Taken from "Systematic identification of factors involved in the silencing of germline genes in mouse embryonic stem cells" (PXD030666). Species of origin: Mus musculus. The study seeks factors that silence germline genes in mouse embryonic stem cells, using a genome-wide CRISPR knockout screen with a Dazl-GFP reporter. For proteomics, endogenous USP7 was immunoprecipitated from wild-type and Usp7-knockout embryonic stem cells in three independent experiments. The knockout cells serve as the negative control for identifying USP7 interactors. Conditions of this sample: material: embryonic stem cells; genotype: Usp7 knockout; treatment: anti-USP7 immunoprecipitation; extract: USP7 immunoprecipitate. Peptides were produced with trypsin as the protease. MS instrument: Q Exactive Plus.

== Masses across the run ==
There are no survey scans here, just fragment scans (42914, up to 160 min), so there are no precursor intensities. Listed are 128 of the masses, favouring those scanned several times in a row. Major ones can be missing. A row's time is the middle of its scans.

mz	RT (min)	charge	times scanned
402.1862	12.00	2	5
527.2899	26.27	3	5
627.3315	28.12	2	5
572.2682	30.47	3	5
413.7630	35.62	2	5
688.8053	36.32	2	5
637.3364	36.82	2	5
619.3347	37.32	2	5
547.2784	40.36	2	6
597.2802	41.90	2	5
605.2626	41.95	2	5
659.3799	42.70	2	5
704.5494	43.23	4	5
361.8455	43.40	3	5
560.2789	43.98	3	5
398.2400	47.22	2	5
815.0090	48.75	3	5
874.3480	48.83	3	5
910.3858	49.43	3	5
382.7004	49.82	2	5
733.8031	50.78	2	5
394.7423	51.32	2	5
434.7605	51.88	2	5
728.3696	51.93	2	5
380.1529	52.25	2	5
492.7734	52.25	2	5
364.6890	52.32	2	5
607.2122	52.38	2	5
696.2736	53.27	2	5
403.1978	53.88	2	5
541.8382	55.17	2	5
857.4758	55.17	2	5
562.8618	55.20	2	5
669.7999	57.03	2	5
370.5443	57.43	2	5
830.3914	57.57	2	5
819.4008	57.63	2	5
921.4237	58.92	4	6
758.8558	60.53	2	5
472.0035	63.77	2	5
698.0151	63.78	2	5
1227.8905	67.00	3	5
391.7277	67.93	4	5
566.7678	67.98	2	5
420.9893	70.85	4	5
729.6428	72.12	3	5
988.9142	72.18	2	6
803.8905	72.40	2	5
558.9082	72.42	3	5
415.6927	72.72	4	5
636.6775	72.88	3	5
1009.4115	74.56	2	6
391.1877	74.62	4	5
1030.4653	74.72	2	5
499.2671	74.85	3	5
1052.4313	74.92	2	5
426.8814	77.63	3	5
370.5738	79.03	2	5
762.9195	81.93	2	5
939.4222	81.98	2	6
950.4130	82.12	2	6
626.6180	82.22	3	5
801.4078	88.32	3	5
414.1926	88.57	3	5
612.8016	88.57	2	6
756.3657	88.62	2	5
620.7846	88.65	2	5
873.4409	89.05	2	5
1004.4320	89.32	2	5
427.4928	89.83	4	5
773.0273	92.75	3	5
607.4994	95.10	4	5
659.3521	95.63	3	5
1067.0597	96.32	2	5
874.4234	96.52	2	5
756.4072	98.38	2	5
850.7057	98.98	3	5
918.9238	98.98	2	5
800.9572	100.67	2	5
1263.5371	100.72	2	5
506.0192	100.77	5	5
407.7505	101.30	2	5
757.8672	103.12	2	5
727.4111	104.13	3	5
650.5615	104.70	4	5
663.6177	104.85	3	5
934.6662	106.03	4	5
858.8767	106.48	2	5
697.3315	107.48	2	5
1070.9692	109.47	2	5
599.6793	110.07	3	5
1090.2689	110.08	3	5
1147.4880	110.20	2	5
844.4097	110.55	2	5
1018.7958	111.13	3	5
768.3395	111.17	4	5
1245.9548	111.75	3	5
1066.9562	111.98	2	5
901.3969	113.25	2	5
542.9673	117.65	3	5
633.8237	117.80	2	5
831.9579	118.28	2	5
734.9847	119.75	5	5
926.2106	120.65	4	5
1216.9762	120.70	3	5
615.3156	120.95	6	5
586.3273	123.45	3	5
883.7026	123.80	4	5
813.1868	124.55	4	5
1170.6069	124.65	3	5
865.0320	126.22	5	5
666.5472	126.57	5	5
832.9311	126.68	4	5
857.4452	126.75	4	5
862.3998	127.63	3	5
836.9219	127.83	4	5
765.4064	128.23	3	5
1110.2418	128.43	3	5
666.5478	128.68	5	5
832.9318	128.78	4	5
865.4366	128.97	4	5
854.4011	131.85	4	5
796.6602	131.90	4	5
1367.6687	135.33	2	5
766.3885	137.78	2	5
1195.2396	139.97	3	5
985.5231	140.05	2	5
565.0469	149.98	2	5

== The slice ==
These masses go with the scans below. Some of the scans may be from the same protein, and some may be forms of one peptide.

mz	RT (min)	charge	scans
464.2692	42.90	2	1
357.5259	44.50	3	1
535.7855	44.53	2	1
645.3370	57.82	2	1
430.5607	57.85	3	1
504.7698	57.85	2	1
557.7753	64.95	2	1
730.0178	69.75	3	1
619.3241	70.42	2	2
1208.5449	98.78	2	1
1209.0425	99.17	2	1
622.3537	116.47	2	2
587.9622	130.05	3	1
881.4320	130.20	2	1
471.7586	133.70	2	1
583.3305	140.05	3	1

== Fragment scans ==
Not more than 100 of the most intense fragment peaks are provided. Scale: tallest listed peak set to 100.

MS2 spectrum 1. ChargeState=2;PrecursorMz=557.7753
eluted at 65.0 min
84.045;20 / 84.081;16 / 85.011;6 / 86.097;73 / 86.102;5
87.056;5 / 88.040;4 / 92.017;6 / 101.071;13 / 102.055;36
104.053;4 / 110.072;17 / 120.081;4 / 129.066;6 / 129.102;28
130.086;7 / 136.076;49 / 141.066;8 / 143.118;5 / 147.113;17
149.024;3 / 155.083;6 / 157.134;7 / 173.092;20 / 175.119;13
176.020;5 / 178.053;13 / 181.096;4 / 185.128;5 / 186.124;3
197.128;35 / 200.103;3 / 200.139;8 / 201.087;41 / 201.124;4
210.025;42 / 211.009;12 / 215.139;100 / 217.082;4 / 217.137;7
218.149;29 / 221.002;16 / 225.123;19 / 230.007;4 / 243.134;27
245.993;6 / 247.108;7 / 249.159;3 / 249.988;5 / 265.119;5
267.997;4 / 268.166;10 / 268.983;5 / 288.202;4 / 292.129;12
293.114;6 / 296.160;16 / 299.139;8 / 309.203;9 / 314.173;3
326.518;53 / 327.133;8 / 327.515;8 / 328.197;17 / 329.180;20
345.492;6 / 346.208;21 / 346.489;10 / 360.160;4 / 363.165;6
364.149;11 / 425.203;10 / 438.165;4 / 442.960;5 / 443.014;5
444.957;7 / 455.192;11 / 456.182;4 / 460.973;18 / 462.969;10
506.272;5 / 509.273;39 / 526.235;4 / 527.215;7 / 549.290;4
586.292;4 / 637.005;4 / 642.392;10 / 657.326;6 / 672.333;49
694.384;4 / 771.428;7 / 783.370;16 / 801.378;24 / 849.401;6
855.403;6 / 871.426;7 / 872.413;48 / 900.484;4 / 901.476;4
What each peak is: {"y1 +K": 147.113, "y2 +A": 218.149, "y3 +Q": 346.208, "y4 +Y": 509.273, "y5 +Y": 672.333, "y6 +E": 801.378, "y7 +A": 872.413, "b2 +EL": 243.134, "b3 +A": 314.173, "y1-H2O": 129.102, "y1-NH3": 130.086, "y2-H2O": 200.139, "y2-NH3": 201.124, "y3-H2O": 328.197, "y3-NH3": 329.180, "y6-H2O": 783.370, "b2-H2O": 225.123, "b3-H2O": 296.160, "b4-H2O": 425.203, "a1": 102.055, "a2": 215.139, "internal LA-CO": 157.134, "internal AE-CO": 173.092, "internal LA": 185.128, "internal QA": 200.103, "internal AE": 201.087, "internal EY-CO": 265.119, "internal YQ": 292.129, "internal EY": 293.114, "internal YY-CO": 299.139, "internal YY": 327.133, "internal YQA": 363.165, "internal AEY": 364.149, "internal YYQ": 455.192, "internal AEYY": 527.215, "E-H2O immonium": 84.045, "K-NH3 immonium": 84.081, "L/I immonium": 86.097, "Q immonium": 101.071, "Y immonium": 136.076}
Shortlist: {"ELAEYYQAK": "near certain"}

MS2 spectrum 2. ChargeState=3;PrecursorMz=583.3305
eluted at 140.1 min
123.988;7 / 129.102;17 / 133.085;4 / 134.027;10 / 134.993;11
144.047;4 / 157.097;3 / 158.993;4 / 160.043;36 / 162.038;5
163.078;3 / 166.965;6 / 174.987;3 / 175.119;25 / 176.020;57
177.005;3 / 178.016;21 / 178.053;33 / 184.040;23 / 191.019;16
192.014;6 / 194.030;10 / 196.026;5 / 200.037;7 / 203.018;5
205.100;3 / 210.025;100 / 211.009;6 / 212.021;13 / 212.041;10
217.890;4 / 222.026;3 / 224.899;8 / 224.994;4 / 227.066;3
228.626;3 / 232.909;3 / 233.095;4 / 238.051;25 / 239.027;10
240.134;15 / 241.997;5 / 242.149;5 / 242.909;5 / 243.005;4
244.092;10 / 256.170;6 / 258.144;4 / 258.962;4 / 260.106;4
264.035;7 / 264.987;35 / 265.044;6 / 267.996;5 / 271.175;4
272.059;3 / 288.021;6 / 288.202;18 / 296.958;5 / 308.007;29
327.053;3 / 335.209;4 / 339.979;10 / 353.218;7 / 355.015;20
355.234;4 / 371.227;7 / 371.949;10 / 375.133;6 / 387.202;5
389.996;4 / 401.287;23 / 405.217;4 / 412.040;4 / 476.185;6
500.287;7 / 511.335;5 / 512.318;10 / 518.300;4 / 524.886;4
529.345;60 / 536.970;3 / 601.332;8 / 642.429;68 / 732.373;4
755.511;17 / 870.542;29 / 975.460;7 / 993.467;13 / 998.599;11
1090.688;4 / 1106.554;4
What each peak is: {"y1 +R": 175.119, "y2 +I": 288.202, "y3 +L": 401.287, "y4 +Q": 529.345, "y5 +L": 642.429, "y6 +L": 755.511, "y7 +D": 870.542, "y8 +Q": 998.599, "b2 +EK": 258.144, "b3 +I": 371.227, "b4 +F": 518.300, "b8": 993.467, "b9 +L": 1106.554, "y2-NH3": 271.175, "y4-H2O": 511.335, "y4-NH3": 512.318, "b2-H2O": 240.134, "b3-H2O": 353.218, "b4-H2O": 500.287, "b5-H2O": 601.332, "b6-H2O": 732.373, "b8-H2O": 975.460, "internal LLQ": 355.234, "internal MQD": 375.133}
Shortlist: {"EKIFTMQDLLQLIR": "near certain"}

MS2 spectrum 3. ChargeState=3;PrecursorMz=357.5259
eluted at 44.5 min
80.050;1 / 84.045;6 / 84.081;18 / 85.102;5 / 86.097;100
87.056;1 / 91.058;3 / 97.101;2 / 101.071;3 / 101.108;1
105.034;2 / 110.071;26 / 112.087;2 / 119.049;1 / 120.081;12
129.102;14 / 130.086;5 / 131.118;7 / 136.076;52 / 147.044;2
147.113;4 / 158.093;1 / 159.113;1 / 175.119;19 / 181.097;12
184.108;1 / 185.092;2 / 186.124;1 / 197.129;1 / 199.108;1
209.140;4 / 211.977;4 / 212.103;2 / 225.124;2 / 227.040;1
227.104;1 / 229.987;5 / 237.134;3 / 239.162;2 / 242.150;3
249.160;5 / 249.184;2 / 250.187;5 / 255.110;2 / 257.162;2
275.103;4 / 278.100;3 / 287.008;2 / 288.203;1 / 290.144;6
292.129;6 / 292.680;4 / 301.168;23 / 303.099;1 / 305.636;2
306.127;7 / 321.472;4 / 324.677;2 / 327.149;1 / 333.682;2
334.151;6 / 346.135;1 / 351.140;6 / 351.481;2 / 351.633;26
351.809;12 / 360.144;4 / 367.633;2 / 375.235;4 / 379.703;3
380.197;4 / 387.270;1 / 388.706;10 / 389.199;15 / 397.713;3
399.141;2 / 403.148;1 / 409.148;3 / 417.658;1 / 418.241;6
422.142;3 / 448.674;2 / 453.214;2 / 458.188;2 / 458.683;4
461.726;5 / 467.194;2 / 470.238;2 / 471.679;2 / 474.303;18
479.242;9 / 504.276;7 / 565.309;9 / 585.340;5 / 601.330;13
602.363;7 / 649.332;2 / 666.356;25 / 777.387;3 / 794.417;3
What each peak is: {"y1 +R": 175.119, "y2 +D": 290.144, "y3 +K": 418.241, "y4 +F": 565.309, "y5 +T": 666.356, "y5++": 333.682, "y6 +Q": 794.417, "y6++": 397.713, "y7++ +Y": 479.242, "y1-NH3": 158.093, "y5-NH3": 649.332, "y5-H2O++": 324.677, "y6-NH3": 777.387, "y6-H2O++": 388.706, "y6-NH3++": 389.199, "y7-H2O++": 470.238, "a2": 249.160, "internal YQ": 292.129, "Q-NH3 immonium": 84.045, "K-NH3 immonium": 84.081, "L/I immonium": 86.097, "Q immonium": 101.071, "K immonium": 101.108, "R-NH3 immonium": 112.087, "F immonium": 120.081, "Y immonium": 136.076}
Shortlist: {"LYQTFKDR": "near certain"}

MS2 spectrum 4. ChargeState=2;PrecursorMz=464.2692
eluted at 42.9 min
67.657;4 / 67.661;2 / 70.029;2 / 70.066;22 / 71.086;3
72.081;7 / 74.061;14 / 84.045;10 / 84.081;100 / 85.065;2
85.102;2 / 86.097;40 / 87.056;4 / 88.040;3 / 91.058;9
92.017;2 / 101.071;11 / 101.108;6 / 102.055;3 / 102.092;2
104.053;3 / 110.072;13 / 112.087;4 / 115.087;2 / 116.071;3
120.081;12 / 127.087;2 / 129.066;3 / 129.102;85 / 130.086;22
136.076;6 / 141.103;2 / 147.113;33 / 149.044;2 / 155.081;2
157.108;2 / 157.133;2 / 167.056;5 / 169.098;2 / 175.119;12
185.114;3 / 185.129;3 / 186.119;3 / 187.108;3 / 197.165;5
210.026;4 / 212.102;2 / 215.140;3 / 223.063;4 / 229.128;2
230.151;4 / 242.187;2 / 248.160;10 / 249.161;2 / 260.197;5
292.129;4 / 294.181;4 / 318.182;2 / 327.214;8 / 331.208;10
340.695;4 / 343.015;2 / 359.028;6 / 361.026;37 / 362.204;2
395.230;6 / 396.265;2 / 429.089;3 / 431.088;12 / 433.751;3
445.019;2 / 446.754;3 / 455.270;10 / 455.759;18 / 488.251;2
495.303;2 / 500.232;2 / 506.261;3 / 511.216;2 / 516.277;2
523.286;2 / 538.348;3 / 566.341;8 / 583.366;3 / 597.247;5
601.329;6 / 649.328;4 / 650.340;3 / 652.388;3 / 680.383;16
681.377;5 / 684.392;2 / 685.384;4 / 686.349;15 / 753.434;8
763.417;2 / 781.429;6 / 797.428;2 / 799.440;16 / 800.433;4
What each peak is: {"y1 +K": 147.113, "y2 +F": 294.181, "y3 +T": 395.230, "y4 +Q": 523.286, "y5 +Y": 686.349, "y6 +L": 799.440, "b2 +KL": 242.187, "b6": 781.429, "y1-H2O": 129.102, "y1-NH3": 130.086, "y4-NH3": 506.261, "b4-NH3": 516.277, "b6-H2O": 763.417, "a1": 101.108, "a6": 753.434, "parent-H2O++": 455.270, "parent-NH3++": 455.759, "T immonium": 74.061, "Q-NH3 immonium": 84.045, "K-NH3 immonium": 84.081, "L/I immonium": 86.097, "Q immonium": 101.071, "F immonium": 120.081, "Y immonium": 136.076}
Shortlist: {"KLYQTFK": "near certain"}

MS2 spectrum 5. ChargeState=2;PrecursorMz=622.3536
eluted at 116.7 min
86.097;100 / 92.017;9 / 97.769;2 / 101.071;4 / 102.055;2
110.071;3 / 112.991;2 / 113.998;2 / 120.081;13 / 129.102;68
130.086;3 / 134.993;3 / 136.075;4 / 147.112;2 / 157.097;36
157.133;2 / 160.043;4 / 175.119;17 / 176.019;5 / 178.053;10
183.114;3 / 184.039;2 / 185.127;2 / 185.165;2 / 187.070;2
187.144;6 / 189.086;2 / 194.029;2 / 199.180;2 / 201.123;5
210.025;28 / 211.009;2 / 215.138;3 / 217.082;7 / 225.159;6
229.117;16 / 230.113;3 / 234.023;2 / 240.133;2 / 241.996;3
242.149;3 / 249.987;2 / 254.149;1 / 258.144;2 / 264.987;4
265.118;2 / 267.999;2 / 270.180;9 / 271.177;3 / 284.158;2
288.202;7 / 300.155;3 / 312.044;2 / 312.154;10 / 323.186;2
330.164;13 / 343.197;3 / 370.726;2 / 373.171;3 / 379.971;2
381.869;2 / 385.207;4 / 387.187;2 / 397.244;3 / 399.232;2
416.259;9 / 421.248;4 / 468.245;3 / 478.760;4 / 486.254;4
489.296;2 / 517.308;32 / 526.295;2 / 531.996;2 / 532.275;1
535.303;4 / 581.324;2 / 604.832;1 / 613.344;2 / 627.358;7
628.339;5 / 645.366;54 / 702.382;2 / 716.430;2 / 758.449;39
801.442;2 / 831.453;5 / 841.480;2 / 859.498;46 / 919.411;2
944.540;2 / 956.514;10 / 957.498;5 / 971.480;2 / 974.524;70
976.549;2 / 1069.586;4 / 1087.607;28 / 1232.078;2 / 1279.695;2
What each peak is: {"y1 +R": 175.119, "y2 +L": 288.202, "y3 +Q": 416.259, "y4 +T": 517.308, "y5 +Q": 645.366, "y5++": 323.186, "y6 +L": 758.449, "y7 +T": 859.498, "y8 +D": 974.524, "y9 +L": 1087.607, "b2 +GV": 157.097, "b3 +L": 270.180, "b4 +D": 385.207, "b5 +T": 486.254, "b10": 1069.586, "y2-NH3": 271.177, "y3-NH3": 399.232, "y5-H2O": 627.358, "y5-NH3": 628.339, "y6-H2O++": 370.726, "y7-H2O": 841.480, "y7-H2O++": 421.248, "y8-NH3": 957.498, "y8-H2O++": 478.760, "y9-H2O++": 535.303, "b5-H2O": 468.245, "b6-H2O": 581.324, "a2": 129.102, "parent-H2O++": 613.344, "internal TL-CO": 187.144, "internal DT-CO": 189.086, "internal LD-CO": 201.123, "internal TL": 215.138, "internal DT": 217.082, "internal LD": 229.117, "internal QT": 230.113, "internal LQ": 242.149, "internal LDT-H2O": 312.154, "internal LDT": 330.164, "internal TLQ": 343.197, "L/I immonium": 86.097, "Q immonium": 101.071}
Shortlist: {"GVLDTLQTQLR": "near certain"}

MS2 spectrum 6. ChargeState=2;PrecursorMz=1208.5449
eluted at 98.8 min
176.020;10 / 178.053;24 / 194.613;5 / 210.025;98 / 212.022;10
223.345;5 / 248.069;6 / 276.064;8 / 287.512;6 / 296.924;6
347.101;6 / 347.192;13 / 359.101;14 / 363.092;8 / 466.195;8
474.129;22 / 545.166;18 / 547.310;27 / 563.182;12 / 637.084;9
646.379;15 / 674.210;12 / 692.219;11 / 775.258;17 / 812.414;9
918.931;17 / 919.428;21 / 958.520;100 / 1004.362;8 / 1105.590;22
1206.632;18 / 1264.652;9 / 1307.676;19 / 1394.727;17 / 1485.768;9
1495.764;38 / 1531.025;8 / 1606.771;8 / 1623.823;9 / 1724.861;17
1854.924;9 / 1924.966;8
What each peak is: {"y3 +AEK": 347.192, "y5 +SL": 547.310, "y6 +V": 646.379, "y9 +PSQ": 958.520, "y10 +F": 1105.590, "y11 +T": 1206.632, "y12 +T": 1307.676, "y13 +S": 1394.727, "y14 +T": 1495.764, "y15 +Q": 1623.823, "y15++": 812.414, "y16 +T": 1724.861, "y18 +AE": 1924.966, "b5": 563.182, "b6 +E": 692.219, "y15-NH3": 1606.771, "b3-H2O": 359.101, "b4-H2O": 474.129, "b5-H2O": 545.166, "b6-H2O": 674.210, "b7-H2O": 775.258, "b9-H2O": 1004.362, "internal SC[Carbamidomethyl]": 248.069, "internal C[Carbamidomethyl]D": 276.064, "internal C[Carbamidomethyl]DA": 347.101}
Shortlist: {"ESC[Carbamidomethyl]DAETQTSTTFPSQVSLAEK": "near certain"}

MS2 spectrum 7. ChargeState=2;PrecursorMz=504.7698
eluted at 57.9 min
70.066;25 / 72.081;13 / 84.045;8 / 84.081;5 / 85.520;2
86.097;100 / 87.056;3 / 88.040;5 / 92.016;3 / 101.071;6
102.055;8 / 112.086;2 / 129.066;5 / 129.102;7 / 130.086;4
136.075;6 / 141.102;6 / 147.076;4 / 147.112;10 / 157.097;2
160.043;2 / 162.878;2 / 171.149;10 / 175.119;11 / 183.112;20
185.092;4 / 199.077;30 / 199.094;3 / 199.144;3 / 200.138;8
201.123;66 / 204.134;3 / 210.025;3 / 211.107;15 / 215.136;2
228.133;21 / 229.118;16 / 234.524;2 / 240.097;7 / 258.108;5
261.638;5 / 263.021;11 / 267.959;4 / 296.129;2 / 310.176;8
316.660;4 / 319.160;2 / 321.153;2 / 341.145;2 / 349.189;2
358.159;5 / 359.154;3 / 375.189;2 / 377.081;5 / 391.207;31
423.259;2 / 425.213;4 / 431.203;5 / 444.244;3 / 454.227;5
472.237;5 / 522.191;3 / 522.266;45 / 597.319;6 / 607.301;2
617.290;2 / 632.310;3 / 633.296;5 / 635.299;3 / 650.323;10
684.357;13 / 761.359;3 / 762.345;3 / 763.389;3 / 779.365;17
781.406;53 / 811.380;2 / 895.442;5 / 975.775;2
What each peak is: {"y1 +K": 147.112, "y2 +Y": 310.176, "y3 +L": 423.259, "y5 +SS": 597.319, "y6 +S": 684.357, "y7 +P": 781.406, "y7++": 391.207, "y8 +N": 895.442, "b2 +IN": 228.133, "y1-H2O": 129.102, "y1-NH3": 130.086, "y7-H2O": 763.389, "b2-NH3": 211.107, "a2": 200.138, "internal PS-CO": 157.097, "internal SL-H2O": 183.112, "internal PS": 185.092, "internal SL": 201.123, "internal PSSS": 359.154, "internal SSSL": 375.189, "internal PSSSL": 472.237, "internal PSSSLY": 635.299, "P immonium": 70.066, "K-NH3 immonium": 84.081, "L/I immonium": 86.097, "N immonium": 87.056, "Y immonium": 136.075}
Shortlist: {"INPSSSLYK": "near certain"}

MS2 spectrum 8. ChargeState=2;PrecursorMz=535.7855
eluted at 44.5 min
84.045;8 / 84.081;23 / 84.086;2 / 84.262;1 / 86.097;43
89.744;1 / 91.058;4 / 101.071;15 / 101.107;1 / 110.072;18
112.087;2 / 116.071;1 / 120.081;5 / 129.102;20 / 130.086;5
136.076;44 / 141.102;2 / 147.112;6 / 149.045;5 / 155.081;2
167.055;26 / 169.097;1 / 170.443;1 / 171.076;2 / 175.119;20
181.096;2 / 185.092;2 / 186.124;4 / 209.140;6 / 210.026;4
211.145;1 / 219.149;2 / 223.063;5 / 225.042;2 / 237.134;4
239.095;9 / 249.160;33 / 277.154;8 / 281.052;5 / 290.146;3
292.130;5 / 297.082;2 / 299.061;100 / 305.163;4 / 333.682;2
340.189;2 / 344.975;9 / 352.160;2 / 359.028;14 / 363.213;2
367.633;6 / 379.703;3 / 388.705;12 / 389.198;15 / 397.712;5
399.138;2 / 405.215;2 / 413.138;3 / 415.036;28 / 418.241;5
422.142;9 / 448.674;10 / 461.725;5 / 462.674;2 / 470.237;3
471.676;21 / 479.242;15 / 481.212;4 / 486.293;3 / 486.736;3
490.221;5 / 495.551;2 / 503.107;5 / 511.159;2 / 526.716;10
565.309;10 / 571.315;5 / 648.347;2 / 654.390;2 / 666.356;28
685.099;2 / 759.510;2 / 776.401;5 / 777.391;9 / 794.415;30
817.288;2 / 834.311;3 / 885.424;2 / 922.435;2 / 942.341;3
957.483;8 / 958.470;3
Same neutral mass as scan 3, at another charge and at about the same time. Shared peaks include that scan's y2, y3, y4, y5, y5++, y6, y6++ and y7++.
What each peak is: {"y1 +R": 175.119, "y2 +D": 290.146, "y3 +K": 418.241, "y4 +F": 565.309, "y5 +T": 666.356, "y5++": 333.682, "y6 +Q": 794.415, "y6++": 397.712, "y7 +Y": 957.483, "y7++": 479.242, "b2 +LY": 277.154, "b3 +Q": 405.215, "y5-H2O": 648.347, "y6-H2O": 776.401, "y6-NH3": 777.391, "y6-H2O++": 388.705, "y6-NH3++": 389.198, "y7-H2O++": 470.237, "a2": 249.160, "Q-NH3 immonium": 84.045, "K-NH3 immonium": 84.081, "L/I immonium": 86.097, "Q immonium": 101.071, "K immonium": 101.107, "R-NH3 immonium": 112.087, "F immonium": 120.081, "Y immonium": 136.076}
Shortlist: {"LYQTFKDR": "near certain"}

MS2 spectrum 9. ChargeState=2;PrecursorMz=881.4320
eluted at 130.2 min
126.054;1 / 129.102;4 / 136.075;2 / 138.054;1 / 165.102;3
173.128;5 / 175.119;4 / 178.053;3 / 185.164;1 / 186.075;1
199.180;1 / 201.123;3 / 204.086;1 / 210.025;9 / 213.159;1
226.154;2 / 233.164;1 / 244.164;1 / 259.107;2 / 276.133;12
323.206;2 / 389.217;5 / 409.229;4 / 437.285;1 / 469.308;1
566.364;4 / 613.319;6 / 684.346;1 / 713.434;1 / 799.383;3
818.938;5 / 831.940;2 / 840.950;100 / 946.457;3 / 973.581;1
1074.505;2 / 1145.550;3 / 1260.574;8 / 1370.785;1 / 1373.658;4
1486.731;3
What each peak is: {"y1 +R": 175.119, "y3 +PH": 409.229, "y5 +GF": 613.319, "y7 +AD": 799.383, "y8 +F": 946.457, "y9 +Q": 1074.505, "y10 +A": 1145.550, "y11 +D": 1260.574, "y12 +I": 1373.658, "y13 +L": 1486.731, "b2 +FQ": 276.133, "b3 +L": 389.217, "b2-NH3": 259.107}
Shortlist: {"FQLIDAQFADGFPHR": "very likely"}

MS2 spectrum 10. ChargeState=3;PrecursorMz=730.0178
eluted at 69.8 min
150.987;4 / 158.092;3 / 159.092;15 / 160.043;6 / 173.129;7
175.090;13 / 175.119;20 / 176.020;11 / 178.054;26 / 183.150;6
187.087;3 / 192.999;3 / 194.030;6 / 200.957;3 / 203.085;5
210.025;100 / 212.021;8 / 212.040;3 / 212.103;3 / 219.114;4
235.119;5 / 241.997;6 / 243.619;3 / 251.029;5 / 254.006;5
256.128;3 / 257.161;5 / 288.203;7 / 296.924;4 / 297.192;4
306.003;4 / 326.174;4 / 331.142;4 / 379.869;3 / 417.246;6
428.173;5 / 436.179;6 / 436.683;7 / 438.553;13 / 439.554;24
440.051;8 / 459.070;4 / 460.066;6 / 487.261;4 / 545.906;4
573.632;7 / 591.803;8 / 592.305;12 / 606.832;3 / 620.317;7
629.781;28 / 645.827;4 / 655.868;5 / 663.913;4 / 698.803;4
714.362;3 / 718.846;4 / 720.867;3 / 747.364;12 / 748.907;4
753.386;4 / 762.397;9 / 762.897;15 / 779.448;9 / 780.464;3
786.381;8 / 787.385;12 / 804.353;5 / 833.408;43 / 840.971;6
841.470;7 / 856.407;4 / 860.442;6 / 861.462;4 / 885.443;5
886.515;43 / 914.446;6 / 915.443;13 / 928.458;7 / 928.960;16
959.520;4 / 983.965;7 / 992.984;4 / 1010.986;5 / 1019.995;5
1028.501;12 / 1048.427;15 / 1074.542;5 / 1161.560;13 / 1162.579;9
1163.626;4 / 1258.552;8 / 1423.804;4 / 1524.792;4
What each peak is: {"y1 +R": 175.119, "y2 +L": 288.203, "y3 +E": 417.246, "y6 +SQD": 747.364, "y7 +L": 860.442, "y8 +V": 959.520, "y9 +D": 1074.542, "y10 +S": 1161.560, "y13++ +PHK": 762.397, "y16++ +SNM": 928.458, "b2 +MA": 203.085, "b3 +Q": 331.142, "y1-NH3": 158.092, "y13-H2O++": 753.386, "y17-NH3++": 983.965, "a2": 175.090, "y13++ iso1": 762.897, "y16++ iso1": 928.960}
Shortlist: {"MAQSNMPHKSDVLSQDELR via the M+2 peak": "likely", "MAQSN[Deamidated]MPHKSDVLSQDELR via the M+1 peak": "long shot"}
A deamidated peptide is hard to tell from a heavier isotope of the unmodified one.

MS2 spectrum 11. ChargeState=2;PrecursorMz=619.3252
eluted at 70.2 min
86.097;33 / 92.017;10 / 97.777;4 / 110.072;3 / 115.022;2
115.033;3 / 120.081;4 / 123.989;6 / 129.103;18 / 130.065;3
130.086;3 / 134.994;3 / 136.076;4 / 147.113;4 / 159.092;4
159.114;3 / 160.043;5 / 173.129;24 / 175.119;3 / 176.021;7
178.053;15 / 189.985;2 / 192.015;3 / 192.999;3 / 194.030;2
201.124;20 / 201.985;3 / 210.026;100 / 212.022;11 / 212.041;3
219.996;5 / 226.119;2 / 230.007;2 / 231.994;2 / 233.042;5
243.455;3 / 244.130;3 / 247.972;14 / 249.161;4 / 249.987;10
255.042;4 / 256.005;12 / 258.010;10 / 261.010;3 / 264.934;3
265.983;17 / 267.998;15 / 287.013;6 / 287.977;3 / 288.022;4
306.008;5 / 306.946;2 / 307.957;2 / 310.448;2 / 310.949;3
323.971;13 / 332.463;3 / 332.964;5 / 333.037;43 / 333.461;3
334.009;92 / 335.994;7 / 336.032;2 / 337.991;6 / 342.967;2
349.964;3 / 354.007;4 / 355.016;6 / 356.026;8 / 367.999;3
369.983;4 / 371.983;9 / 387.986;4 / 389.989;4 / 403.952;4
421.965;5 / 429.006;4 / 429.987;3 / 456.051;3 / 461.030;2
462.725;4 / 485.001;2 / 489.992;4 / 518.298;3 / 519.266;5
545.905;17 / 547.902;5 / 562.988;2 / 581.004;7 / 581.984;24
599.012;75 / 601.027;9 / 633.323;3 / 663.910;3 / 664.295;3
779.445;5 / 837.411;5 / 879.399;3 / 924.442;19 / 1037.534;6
What each peak is: {"y1 +K": 147.113, "y4 +KEN": 518.298, "y5 +D": 633.323, "y7 +GF": 837.411, "y8 +S": 924.442, "y8++": 462.725, "y9 +I": 1037.534, "y9++": 519.266, "b2 +SL": 201.124, "y1-H2O": 129.103, "y1-NH3": 130.086, "y2-NH3": 244.130, "a2": 173.129, "L/I immonium": 86.097, "F immonium": 120.081}
Shortlist: {"SLISGFDKENK": "near certain"}

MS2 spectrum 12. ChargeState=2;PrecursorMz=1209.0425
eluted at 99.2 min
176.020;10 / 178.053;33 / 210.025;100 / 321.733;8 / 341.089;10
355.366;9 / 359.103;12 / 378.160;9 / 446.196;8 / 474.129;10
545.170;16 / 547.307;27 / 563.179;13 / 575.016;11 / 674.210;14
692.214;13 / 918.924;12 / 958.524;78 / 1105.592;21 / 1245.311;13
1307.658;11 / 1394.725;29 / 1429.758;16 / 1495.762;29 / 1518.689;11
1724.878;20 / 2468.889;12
What each peak is: {"y5": 547.307, "y9": 958.524, "y10 +F": 1105.592, "y13 +STT": 1394.725, "y14 +T": 1495.762, "y16 +TQ": 1724.878, "b5": 563.179, "b6 +E": 692.214, "b3-H2O": 359.103, "b4-H2O": 474.129, "b5-H2O": 545.170, "b6-H2O": 674.210}
Shortlist: {"ESC[Carbamidomethyl]DAETQTSTTFPSQVSLAEK via the M+1 peak": "very likely"}

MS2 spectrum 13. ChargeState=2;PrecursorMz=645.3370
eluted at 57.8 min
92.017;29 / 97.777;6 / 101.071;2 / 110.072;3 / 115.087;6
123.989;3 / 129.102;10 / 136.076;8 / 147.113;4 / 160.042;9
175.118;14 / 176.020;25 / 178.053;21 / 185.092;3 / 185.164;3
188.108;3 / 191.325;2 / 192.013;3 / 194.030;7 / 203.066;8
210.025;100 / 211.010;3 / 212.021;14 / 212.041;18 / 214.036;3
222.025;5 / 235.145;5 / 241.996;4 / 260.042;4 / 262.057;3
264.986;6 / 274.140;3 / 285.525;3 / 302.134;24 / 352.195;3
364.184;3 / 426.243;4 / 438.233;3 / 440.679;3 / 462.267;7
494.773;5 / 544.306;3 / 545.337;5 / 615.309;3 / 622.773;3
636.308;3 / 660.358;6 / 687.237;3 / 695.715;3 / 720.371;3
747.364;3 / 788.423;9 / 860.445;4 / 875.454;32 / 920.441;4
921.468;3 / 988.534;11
What each peak is: {"y1 +K": 147.113, "y4 +ELR": 545.337, "y5 +D": 660.358, "y6 +Q": 788.423, "y7 +S": 875.454, "y7++": 438.233, "y8 +L": 988.534, "y8++": 494.773, "y9++ +V": 544.306, "b2 +SD": 203.066, "b3 +V": 302.134, "y1-H2O": 129.102, "a3": 274.140, "Q immonium": 101.071}
Shortlist: {"SDVLSQDELRK": "near certain"}

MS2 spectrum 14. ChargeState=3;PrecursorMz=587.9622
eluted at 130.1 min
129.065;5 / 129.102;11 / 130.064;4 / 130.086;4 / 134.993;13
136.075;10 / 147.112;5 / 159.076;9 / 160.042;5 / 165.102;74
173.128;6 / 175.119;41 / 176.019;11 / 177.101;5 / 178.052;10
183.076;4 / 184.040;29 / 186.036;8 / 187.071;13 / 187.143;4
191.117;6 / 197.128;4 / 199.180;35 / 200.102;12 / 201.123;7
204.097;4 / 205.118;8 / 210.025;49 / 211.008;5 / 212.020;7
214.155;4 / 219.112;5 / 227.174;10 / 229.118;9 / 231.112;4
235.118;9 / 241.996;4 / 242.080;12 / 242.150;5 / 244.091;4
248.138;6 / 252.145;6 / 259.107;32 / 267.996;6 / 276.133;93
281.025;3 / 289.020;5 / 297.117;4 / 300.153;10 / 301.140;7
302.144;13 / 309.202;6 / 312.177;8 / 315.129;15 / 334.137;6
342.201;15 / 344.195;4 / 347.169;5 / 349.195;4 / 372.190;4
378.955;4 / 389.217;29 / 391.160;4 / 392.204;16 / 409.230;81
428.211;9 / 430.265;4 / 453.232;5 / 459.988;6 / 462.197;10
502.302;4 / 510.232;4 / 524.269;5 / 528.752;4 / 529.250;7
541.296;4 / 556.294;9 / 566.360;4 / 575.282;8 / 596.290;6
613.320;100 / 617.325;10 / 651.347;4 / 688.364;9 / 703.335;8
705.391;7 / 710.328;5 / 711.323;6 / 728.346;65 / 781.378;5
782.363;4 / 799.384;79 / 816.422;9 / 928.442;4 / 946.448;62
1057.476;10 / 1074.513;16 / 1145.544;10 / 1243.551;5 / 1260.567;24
The same neutral mass as scan 9, at another charge and at about the same time. Shared peaks include that scan's y1, y3, y5, y7, y8, y9, y10 and y11.
What each peak is: {"y1 +R": 175.119, "y2 +H": 312.177, "y3 +P": 409.230, "y3++": 205.118, "y4 +F": 556.294, "y5 +G": 613.320, "y6 +D": 728.346, "y7 +A": 799.384, "y8 +F": 946.448, "y9 +Q": 1074.513, "y10 +A": 1145.544, "y11 +D": 1260.567, "b2 +FQ": 276.133, "b3 +L": 389.217, "b4 +I": 502.302, "b5 +D": 617.325, "b6 +A": 688.364, "b7 +Q": 816.422, "y3-NH3": 392.204, "y5-NH3": 596.290, "y6-H2O": 710.328, "y6-NH3": 711.323, "y7-H2O": 781.378, "y7-NH3": 782.363, "y8-H2O": 928.442, "y9-NH3": 1057.476, "y9-H2O++": 528.752, "y9-NH3++": 529.250, "y11-NH3": 1243.551, "b2-NH3": 259.107, "b3-NH3": 372.190, "a2": 248.138, "internal DA-CO": 159.076, "internal DA": 187.071, "internal FA-CO": 191.117, "internal LI-CO": 199.180, "internal AQ": 200.102, "internal ID-CO": 201.123, "internal QL-CO": 214.155, "internal FA": 219.112, "internal LI": 227.174, "internal ID": 229.118, "internal PH": 235.118, "internal QL": 242.150, "internal ADG": 244.091, "internal IDA": 300.153, "internal DAQ": 315.129, "internal FAD": 334.137, "internal LID": 342.201, "internal AQF": 347.169, "internal FADG": 391.160, "internal IDAQ": 428.211, "internal DAQF": 462.197}
Shortlist: {"FQLIDAQFADGFPHR": "near certain"}

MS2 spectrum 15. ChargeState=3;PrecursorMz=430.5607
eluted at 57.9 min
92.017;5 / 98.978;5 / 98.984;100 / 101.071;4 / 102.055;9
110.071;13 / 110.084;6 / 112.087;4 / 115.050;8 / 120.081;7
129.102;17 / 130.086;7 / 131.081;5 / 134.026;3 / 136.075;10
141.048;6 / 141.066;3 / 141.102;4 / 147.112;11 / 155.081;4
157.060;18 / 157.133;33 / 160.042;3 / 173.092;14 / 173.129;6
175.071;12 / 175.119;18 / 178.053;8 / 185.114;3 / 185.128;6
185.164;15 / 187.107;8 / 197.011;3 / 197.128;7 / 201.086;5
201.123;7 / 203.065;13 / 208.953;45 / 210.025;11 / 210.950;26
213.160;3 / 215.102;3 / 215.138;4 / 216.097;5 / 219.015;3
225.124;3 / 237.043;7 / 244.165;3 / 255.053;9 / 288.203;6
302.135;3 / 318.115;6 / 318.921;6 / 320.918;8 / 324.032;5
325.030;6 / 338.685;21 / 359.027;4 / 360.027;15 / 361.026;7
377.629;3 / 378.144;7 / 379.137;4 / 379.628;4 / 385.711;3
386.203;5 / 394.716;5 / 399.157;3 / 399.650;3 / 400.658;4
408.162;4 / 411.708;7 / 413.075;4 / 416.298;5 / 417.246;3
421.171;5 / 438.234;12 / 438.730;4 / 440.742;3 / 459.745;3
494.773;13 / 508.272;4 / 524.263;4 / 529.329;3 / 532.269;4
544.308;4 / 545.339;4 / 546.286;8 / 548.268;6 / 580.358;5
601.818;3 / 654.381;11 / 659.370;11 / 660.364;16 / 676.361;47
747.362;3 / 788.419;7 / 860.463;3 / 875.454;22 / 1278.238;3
Same neutral mass as scan 13, in a different charge state and at about the same time. Shared peaks include scan 13's y1, y4, y5, y6, y7, y7++, y8++ and y9++.
What each peak is: {"y1 +K": 147.112, "y3 +LR": 416.298, "y4 +E": 545.339, "y5 +D": 660.364, "y6 +Q": 788.419, "y6++": 394.716, "y7 +S": 875.454, "y7++": 438.234, "y8++ +L": 494.773, "y9++ +V": 544.308, "y10++ +D": 601.818, "b2 +SD": 203.065, "b3 +V": 302.135, "y1-H2O": 129.102, "y1-NH3": 130.086, "y6-H2O++": 385.711, "y6-NH3++": 386.203, "a2": 175.071, "Q immonium": 101.071, "E immonium": 102.055, "R-NH3 immonium": 112.087}
Shortlist: {"SDVLSQDELRK": "near certain"}

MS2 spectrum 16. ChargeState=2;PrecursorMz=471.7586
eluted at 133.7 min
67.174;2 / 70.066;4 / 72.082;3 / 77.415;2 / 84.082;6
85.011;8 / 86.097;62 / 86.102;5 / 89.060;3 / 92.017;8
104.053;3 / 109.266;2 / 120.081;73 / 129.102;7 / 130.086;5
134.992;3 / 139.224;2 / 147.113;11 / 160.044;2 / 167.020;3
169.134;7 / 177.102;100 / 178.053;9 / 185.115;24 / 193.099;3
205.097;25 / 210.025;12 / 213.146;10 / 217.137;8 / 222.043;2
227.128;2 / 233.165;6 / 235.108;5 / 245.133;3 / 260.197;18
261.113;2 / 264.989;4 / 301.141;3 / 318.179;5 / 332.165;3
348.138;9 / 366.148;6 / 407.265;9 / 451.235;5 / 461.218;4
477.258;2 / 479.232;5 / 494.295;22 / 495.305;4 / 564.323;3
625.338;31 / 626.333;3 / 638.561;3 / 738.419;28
What each peak is: {"y1 +K": 147.113, "y2 +L": 260.197, "y3 +F": 407.265, "y4 +S": 494.295, "y5 +M": 625.338, "y6 +L": 738.419, "b2 +GF": 205.097, "b3 +L": 318.179, "y1-H2O": 129.102, "y1-NH3": 130.086, "a2": 177.102, "internal LM-CO": 217.137, "internal SF": 235.108, "internal LM": 245.133, "internal LMS": 332.165, "internal MSF-H2O": 348.138, "internal MSF": 366.148, "internal FLMS": 479.232, "K-NH3 immonium": 84.082, "L/I immonium": 86.097, "M immonium": 104.053, "F immonium": 120.081}
Shortlist: {"GFLMSFLK": "near certain"}

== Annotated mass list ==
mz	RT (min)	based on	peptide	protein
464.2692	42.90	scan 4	KLYQTFK	Ofd1
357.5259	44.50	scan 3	LYQTFKDR	Ofd1
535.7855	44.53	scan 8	LYQTFKDR	Ofd1
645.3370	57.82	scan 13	SDVLSQDELRK	Ofd1
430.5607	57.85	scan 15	SDVLSQDELRK	Ofd1
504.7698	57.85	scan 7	INPSSSLYK	Ofd1
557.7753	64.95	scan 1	ELAEYYQAK	Ofd1
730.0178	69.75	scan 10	MAQSNMPHKSDVLSQDELR via the M+2 peak (uncertain)	Ofd1
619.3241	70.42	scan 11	SLISGFDKENK	Ofd1
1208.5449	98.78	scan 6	ESC[Carbamidomethyl]DAETQTSTTFPSQVSLAEK	Ofd1
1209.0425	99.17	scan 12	ESC[Carbamidomethyl]DAETQTSTTFPSQVSLAEK via the M+1 peak	Ofd1
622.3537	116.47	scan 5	GVLDTLQTQLR	Ofd1
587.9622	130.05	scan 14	FQLIDAQFADGFPHR	Ofd1
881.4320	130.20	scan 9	FQLIDAQFADGFPHR	Ofd1
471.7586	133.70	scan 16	GFLMSFLK	Ofd1
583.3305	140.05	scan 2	EKIFTMQDLLQLIR	Ofd1

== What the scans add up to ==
- Scans 1, 2, 3, 4, 5, 6, 7, 8, 9, 10, 11, 12, 13, 14, 15 and 16: 12 peptides of Centriole and centriolar satellite protein OFD1 (Ofd1, Q80Z25). These scans cover residues 1-40, 102-135 and 137-190 of its 1017 residues.